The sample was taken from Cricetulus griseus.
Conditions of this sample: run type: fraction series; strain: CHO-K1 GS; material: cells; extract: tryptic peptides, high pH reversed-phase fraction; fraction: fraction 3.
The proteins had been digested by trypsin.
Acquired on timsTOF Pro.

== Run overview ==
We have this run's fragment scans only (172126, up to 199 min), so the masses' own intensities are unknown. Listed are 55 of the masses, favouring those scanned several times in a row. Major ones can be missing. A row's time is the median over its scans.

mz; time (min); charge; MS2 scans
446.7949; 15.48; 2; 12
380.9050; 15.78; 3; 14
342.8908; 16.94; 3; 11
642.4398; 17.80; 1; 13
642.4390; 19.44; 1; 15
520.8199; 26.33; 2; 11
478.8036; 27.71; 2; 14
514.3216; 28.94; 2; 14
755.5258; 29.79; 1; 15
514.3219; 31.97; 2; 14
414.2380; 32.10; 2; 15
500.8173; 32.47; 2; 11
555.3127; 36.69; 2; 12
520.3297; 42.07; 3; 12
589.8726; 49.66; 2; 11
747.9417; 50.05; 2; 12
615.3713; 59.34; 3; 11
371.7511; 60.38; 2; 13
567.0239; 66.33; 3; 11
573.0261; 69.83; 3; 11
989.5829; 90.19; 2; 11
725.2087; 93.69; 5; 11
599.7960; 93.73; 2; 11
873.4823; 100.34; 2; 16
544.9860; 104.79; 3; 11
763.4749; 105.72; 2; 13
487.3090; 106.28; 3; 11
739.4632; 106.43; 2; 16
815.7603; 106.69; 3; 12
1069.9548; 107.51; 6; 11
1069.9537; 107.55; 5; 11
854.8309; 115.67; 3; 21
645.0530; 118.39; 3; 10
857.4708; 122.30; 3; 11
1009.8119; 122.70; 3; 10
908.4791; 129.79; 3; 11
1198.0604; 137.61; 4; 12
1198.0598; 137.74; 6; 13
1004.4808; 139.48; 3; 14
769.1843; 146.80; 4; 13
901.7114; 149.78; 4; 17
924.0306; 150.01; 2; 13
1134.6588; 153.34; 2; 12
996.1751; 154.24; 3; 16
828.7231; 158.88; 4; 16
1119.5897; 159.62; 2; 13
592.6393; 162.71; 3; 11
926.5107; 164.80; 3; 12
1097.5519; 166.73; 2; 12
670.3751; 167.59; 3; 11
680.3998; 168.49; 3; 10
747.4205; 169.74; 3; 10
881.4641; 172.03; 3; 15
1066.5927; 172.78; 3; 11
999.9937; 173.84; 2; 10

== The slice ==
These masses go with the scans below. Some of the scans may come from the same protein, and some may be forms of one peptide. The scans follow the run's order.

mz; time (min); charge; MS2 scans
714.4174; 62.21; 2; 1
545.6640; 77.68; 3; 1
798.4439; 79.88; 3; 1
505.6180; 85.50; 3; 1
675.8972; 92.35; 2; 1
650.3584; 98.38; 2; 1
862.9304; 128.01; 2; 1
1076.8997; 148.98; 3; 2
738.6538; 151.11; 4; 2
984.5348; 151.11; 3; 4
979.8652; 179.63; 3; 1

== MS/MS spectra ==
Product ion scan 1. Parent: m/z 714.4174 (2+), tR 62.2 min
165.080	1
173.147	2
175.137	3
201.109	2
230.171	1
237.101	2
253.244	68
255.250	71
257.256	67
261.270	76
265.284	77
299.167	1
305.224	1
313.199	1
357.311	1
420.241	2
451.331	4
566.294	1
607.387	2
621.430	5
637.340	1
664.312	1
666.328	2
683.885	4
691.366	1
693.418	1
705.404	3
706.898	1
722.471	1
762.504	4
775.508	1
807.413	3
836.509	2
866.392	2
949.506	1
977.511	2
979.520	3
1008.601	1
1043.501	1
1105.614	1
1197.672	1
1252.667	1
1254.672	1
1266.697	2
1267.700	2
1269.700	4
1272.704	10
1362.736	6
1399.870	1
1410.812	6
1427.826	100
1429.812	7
First choice: (tmtpro)-DATNTGIK(tmtpro)
Certainty: 90%
Protein: Methionine aminopeptidase 2 (Metap2, G3HBJ9)
Ion assignments: 420.241 b1, 621.430 y3, 705.404 parent-H2O^2, 722.471 y4, 807.413 b5, 836.509 y5, 977.511 b7, 1008.601 y7, 1427.826 parent

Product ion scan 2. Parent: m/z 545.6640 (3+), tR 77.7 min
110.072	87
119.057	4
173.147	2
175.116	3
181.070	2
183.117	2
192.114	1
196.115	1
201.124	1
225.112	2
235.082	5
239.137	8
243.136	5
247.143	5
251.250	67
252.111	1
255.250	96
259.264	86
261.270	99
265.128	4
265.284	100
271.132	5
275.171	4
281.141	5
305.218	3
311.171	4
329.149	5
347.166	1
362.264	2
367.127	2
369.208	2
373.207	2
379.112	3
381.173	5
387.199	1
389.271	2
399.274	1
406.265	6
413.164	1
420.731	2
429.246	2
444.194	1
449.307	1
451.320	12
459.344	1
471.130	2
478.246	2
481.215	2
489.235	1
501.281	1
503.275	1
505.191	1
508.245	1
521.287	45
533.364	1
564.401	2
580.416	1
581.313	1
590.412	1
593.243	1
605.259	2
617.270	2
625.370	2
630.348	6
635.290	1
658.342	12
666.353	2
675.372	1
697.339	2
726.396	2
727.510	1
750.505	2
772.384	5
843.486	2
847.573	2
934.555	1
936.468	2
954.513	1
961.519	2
First choice: (tmtpro)-TDHNLSVLK(tmtpro)
Certainty: 75%
Protein: Protein mono-ADP-ribosyltransferase PARP12 (Parp12, A0A8C2LU62), if the peptide is right
Ion assignments: 110.072 imm. H, 406.265 b1, 451.320 y1, 478.246 b6-NH3^2, 503.275 b2-H2O, 521.287 b2, 564.401 y2, 630.348 a3, 658.342 b3, 750.505 y4, 772.384 b4, 954.513 b6-H2O

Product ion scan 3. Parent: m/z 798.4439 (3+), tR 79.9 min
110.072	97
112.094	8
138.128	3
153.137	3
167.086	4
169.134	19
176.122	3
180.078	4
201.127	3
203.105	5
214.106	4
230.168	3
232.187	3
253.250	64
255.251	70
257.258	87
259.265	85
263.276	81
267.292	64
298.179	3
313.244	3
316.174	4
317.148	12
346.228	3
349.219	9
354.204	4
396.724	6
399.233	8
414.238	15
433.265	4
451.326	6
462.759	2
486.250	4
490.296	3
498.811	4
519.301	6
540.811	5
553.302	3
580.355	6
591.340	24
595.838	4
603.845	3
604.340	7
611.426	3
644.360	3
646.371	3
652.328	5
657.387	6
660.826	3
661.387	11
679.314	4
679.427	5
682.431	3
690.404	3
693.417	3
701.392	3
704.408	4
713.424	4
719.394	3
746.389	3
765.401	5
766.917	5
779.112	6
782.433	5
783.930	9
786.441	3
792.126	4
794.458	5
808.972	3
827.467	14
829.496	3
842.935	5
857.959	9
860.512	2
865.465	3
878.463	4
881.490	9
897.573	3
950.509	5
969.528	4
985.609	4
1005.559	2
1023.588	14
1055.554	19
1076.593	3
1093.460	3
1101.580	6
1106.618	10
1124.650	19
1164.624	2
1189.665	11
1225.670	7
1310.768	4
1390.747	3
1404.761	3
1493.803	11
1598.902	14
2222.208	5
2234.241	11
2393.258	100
First choice: (tmtpro)-QGTVHPVTTISSSDVEK(tmtpro)
Certainty: 99%
Protein: Protein mono-ADP-ribosyltransferase PARP12 (Parp12, A0A8C2LU62)
Ion assignments: 110.072 imm. H, 414.238 b5^2, 433.265 b1, 451.326 y1, 462.759 b6^2, 490.296 b2, 580.355 y2, 591.340 b3, 604.340 b9-H2O^2, 661.387 b10-NH3^2, 679.427 y3, 690.404 b4, 704.408 b11-H2O^2, 783.930 y12^2, 794.458 y4, 827.467 b5, 857.959 b14^2, 881.490 y5, 950.509 y6-H2O, 1023.588 b7, 1055.554 y7, 1106.618 b8-H2O, 1124.650 b8, 1225.670 b9

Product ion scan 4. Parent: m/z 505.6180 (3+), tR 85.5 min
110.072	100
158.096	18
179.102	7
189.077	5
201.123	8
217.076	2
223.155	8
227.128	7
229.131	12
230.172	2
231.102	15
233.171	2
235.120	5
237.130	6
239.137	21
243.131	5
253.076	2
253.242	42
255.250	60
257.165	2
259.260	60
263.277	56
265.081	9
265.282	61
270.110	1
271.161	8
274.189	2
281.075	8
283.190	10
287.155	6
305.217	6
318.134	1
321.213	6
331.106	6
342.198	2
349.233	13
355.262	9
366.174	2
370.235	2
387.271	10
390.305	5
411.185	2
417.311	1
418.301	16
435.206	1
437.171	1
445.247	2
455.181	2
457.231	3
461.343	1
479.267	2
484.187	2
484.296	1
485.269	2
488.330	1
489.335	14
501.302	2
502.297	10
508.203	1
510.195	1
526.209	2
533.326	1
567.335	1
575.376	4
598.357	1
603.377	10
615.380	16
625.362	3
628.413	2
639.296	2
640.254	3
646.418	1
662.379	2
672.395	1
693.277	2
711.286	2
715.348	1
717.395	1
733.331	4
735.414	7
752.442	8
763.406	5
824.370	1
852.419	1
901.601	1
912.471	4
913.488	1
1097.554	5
First choice: (tmtpro)-LANC(cam)HLDLVR
Certainty: 99%
Protein: F-BAR domain only protein 2 (Fcho2, A0A8C2M2G0)
Ion assignments: 110.072 imm. H, 257.165 y2-NH3, 274.189 y2, 366.174 int. HLD, 387.271 y3, 390.305 a1, 418.301 b1, 461.343 a2, 485.269 y4-NH3, 489.335 b2, 502.297 y4, 526.209 int. C(cam)HLD, 575.376 a3, 598.357 y5-NH3, 603.377 b3, 615.380 y5, 735.414 y6-NH3, 752.442 y6, 763.406 b4, 912.471 y7, 1097.554 y9

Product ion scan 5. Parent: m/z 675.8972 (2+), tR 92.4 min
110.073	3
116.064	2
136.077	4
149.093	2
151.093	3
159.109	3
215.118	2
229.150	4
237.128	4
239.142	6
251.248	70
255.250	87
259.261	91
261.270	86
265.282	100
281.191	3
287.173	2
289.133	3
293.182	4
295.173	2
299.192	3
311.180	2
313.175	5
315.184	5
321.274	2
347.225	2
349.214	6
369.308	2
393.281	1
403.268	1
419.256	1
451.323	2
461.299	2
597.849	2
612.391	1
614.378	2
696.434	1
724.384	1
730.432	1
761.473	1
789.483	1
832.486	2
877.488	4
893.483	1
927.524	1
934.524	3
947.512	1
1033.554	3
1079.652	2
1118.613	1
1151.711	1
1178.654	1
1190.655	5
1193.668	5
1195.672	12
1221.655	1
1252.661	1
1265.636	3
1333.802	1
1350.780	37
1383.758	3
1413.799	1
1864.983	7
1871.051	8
First choice: (tmtpro)-LGVSSELVSR
Certainty: 60%
Protein: Protein mono-ADP-ribosyltransferase PARP12 (Parp12, A0A8C2LU62), if the peptide is right
Ion assignments: 730.432 b5-H2O, 877.488 b6

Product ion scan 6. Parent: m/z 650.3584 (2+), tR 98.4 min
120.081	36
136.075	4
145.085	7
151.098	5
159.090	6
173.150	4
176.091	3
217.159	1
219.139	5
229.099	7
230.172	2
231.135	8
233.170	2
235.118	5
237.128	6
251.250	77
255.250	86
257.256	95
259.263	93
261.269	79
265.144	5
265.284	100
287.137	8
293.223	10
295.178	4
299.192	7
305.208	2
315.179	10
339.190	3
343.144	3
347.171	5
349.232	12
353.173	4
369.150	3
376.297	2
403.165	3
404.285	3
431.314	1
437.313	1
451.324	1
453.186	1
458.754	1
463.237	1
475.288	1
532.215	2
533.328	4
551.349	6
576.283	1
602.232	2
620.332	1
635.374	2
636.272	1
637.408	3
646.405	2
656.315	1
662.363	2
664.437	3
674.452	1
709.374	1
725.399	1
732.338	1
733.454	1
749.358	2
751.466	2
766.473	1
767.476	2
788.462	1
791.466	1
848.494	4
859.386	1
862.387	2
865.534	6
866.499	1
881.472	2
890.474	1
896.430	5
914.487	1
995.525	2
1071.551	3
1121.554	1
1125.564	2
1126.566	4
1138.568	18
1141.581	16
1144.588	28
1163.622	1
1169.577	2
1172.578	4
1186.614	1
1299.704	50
First choice: (tmtpro)-VFLSNMER
Certainty: 90%
Protein: Inositol-1-monophosphatase (Impa2, A0A8C2MIN8)
Ion assignments: 120.081 imm. F, 287.137 y2-NH3, 404.285 b1, 532.215 y4-NH3, 551.349 b2, 636.272 y5, 664.437 b3, 732.338 y6-NH3, 733.454 b4-H2O, 749.358 y6, 751.466 b4, 848.494 b5-NH3, 896.430 y7, 1299.704 parent

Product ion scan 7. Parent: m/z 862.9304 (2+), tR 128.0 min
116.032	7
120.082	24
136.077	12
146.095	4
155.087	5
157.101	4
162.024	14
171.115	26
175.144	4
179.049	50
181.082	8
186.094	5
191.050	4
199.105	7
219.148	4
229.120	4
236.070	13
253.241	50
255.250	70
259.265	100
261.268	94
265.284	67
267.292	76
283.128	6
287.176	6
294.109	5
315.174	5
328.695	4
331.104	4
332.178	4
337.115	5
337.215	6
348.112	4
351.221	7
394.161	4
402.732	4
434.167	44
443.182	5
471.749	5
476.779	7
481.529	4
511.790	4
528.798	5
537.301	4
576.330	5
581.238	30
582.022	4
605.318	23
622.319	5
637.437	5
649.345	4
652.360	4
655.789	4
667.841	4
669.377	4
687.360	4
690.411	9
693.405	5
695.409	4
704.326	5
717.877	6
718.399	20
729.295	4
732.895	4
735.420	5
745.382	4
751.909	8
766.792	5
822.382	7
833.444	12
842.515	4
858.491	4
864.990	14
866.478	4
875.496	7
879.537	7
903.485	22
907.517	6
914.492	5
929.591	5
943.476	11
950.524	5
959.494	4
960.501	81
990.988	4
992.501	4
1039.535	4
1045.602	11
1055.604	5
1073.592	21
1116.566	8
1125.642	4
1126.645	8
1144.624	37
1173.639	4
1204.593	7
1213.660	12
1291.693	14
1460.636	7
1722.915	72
First choice: (tmtpro)-ENGLNAGLAFPTGC(cam)
Certainty: 99%
Protein: Methionine aminopeptidase 2 (Metap2, G3HBJ9)
Ion assignments: 120.082 imm. F, 179.049 y1, 236.070 y2, 337.115 y3, 434.167 y4, 581.238 y5, 605.318 b3, 690.411 a4, 718.399 b4, 822.382 y8, 903.485 b6, 943.476 b7-NH3, 960.501 b7, 1073.592 b8, 1144.624 b9, 1291.693 b10

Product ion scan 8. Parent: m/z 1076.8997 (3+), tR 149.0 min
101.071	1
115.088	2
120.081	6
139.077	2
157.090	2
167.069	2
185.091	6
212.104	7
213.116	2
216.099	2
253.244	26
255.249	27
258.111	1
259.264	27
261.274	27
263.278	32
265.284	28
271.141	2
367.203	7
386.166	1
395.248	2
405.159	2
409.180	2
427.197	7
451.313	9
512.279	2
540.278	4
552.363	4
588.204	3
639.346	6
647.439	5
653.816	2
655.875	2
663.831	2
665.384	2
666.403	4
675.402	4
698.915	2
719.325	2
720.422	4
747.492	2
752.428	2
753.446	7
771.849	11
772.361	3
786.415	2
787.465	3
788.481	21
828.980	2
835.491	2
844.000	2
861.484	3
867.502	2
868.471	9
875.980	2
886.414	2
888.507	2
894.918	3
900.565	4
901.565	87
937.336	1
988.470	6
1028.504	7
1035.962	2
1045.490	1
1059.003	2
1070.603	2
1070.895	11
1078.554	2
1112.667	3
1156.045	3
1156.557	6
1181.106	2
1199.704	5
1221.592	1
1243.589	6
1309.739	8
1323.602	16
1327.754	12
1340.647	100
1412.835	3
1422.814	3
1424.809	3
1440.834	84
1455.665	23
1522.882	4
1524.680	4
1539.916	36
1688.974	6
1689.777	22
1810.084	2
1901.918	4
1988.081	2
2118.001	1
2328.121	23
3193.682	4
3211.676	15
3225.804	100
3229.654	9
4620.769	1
First choice: (tmtpro)-LEQILPNSQLVFSDPSQC(cam)DSNTK(tmtpro)
Certainty: 99%
Protein: F-BAR domain only protein 2 (Fcho2, A0A8C2M2G0)
Ion assignments: 101.071 imm. Q, 120.081 imm. F, 185.091 int. PS, 212.104 int. PN, 216.099 int. SQ, 451.313 y1, 540.278 int. PNSQL, 552.363 y2, 588.204 int. PSQC(cam)D, 639.346 int. PNSQLV, 666.403 y3, 675.402 b3, 719.325 y10-H2O^2, 753.446 y4, 771.849 y11^2, 788.481 b4, 868.471 y5, 886.414 y13-NH3^2, 894.918 y13^2, 901.565 b5, 1028.504 y6, 1059.003 y16^2, 1070.895 parent-H2O^3, 1112.667 b7, 1156.045 y18-NH3^2, 1156.557 y7, 1199.704 b8, 1243.589 y8, 1309.739 b9-H2O, 1323.602 y9-NH3, 1327.754 b9, 1340.647 y9, 1412.835 a10, 1422.814 b10-H2O, 1440.834 b10, 1455.665 y10, 1522.882 b11-NH3, 1524.680 y11-H2O, 1539.916 b11, 1689.777 y12, 1901.918 y14, 2328.121 y18

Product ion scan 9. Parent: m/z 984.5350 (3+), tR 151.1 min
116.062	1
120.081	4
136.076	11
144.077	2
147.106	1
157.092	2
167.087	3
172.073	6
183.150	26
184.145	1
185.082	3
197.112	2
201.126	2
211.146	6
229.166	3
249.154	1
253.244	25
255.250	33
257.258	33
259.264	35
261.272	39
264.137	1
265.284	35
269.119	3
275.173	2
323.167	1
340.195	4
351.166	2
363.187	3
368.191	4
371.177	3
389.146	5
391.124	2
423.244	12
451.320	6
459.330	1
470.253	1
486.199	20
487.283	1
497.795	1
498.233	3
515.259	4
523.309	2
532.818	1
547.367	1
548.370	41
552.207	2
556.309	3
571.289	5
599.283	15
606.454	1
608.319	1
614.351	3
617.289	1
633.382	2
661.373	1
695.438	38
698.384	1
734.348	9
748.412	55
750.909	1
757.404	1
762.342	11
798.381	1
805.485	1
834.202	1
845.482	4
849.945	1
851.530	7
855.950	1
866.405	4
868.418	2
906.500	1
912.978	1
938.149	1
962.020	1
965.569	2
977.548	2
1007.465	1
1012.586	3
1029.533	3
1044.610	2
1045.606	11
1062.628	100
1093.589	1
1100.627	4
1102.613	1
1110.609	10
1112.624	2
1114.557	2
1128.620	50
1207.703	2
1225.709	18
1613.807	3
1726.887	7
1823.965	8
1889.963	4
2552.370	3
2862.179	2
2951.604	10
First choice: (tmtpro)-VQTDPPSVPIC(cam)DLYPNGVFPK(tmtpro)
Certainty: 99%
Protein: Methionine aminopeptidase 2 (Metap2, G3HBJ9)
Ion assignments: 120.081 imm. F, 136.076 imm. Y, 144.077 int. NG-CO, 172.073 int. NG, 368.191 int. PNGV, 371.177 int. PIC(cam), 389.146 int. IC(cam)D, 451.320 y1, 486.199 int. PIC(cam)D, 515.259 int. PNGVF, 523.309 y7-NH3^2, 548.370 y2, 552.207 int. C(cam)DLY, 599.283 int. PIC(cam)DL, 633.382 b3, 661.373 y9-NH3^2, 695.438 y3, 748.412 b4, 762.342 int. PIC(cam)DLY, 845.482 b5, 851.530 y5, 962.020 y14^2, 965.569 y6, 1045.606 y7-NH3, 1062.628 y7, 1093.589 y17-H2O^2, 1100.627 a8, 1110.609 b8-H2O, 1128.620 b8, 1225.709 y8, 1613.807 b12, 1726.887 b13, 1823.965 y13, 1889.963 b14

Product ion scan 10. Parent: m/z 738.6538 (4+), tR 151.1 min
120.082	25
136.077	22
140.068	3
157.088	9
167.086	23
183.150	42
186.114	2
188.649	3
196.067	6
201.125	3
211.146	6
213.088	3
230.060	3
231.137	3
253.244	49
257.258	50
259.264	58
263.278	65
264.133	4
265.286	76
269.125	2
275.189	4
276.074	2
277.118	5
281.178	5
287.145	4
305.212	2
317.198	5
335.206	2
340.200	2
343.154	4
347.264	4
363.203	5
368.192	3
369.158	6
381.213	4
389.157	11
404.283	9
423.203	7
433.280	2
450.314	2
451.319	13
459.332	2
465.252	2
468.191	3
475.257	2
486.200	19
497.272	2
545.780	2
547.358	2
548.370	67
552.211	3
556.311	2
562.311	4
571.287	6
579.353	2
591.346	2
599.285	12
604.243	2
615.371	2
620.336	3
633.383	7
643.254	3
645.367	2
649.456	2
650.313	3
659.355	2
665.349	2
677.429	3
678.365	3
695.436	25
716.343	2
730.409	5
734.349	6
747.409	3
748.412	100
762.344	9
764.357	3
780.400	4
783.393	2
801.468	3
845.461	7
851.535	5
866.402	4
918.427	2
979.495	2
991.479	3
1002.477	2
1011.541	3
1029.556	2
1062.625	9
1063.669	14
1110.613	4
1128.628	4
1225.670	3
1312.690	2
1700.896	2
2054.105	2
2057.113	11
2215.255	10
Same neutral mass as scan 9, at another charge and at about the same time. Recurring here: that scan's b3, b4, b8, y1, y2, y3, y5 and y7.
First choice: (tmtpro)-VQTDPPSVPIC(cam)DLYPNGVFPK(tmtpro)
Certainty: 99%
Protein: Methionine aminopeptidase 2 (Metap2, G3HBJ9)
Ion assignments: 120.082 imm. F, 136.077 imm. Y, 269.125 int. PNG, 305.212 tag ion, 368.192 int. PNGV, 381.213 int. PPSV, 404.283 b1, 451.319 y1, 486.200 int. PIC(cam)D, 548.370 y2, 552.211 int. C(cam)DLY, 591.346 int. PPSVPI, 599.285 int. PIC(cam)DL, 615.371 b3-H2O, 633.383 b3, 677.429 y3-H2O, 695.436 y3, 730.409 b4-H2O, 748.412 b4, 762.344 int. PIC(cam)DLY, 845.461 b5, 851.535 y5, 1011.541 b7-H2O, 1029.556 b7, 1062.625 y7, 1110.613 b8-H2O, 1128.628 b8, 1225.670 b9

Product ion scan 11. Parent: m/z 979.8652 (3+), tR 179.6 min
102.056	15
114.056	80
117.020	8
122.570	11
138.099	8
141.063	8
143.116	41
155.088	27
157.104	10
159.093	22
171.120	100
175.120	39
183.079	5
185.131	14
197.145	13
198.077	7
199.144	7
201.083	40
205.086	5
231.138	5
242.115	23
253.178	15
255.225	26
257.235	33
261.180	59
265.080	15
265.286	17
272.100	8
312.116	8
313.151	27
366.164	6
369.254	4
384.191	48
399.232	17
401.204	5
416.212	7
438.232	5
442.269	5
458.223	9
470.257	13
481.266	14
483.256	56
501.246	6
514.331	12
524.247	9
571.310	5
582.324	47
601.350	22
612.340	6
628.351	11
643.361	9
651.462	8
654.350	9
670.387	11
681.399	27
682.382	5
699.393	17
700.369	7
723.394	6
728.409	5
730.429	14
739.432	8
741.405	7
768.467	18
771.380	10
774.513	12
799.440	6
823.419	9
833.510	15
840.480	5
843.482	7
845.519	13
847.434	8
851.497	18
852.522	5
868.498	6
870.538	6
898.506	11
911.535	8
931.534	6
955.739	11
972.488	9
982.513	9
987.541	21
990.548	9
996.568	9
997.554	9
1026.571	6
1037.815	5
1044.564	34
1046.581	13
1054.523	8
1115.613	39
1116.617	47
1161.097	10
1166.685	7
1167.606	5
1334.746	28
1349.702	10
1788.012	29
First choice: (ac)-AQAAVVVAVAEVTQVLC(cam)AAGGSLELAELR
Certainty: 90%
Protein: Protein mono-ADP-ribosyltransferase PARP12 (Parp12, A0A8C2LU62)
Ion assignments: 102.056 imm. E, 114.056 b1, 175.120 y1, 242.115 b2, 313.151 b3, 384.191 b4, 399.232 y3-H2O, 401.204 int. AEVT, 442.269 int. TQVL, 458.223 int. EVTQ, 483.256 b5, 501.246 int. QVLC(cam), 582.324 b6, 681.399 b7, 843.482 y7, 851.497 b9, 987.541 y9, 1026.571 y10-H2O, 1044.564 y10, 1115.613 y11, 1116.617 y11 isotope

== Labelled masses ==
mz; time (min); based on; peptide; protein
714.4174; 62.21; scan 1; (tmtpro)-DATNTGIK(tmtpro); Metap2
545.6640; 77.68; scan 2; (tmtpro)-TDHNLSVLK(tmtpro) (uncertain); Parp12, if the peptide is right
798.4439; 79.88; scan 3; (tmtpro)-QGTVHPVTTISSSDVEK(tmtpro); Parp12
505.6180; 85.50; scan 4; (tmtpro)-LANC(cam)HLDLVR; Fcho2
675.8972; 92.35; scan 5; (tmtpro)-LGVSSELVSR (uncertain); Parp12, if the peptide is right
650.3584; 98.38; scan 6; (tmtpro)-VFLSNMER; Impa2
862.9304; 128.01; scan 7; (tmtpro)-ENGLNAGLAFPTGC(cam); Metap2
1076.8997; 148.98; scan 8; (tmtpro)-LEQILPNSQLVFSDPSQC(cam)DSNTK(tmtpro); Fcho2
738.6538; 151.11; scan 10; (tmtpro)-VQTDPPSVPIC(cam)DLYPNGVFPK(tmtpro); Metap2
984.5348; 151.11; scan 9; (tmtpro)-VQTDPPSVPIC(cam)DLYPNGVFPK(tmtpro); Metap2
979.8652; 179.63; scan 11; (ac)-AQAAVVVAVAEVTQVLC(cam)AAGGSLELAELR; Parp12

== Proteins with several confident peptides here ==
- Scans 1, 7, 9 and 10: 3 peptides of Methionine aminopeptidase 2 (Metap2, G3HBJ9). These scans cover residues 111-131, 210-223 and 282-289 of its 478 residues.
- Scans 3 and 11: 2 peptides of Protein mono-ADP-ribosyltransferase PARP12 (Parp12, A0A8C2LU62). These scans cover residues 2-30 and 420-436 of its 727 residues. Scans 2 and 5 may belong here too.
- Scans 4 and 8: 2 peptides of F-BAR domain only protein 2 (Fcho2, A0A8C2M2G0). These scans cover residues 83-92 and 605-627 of its 811 residues.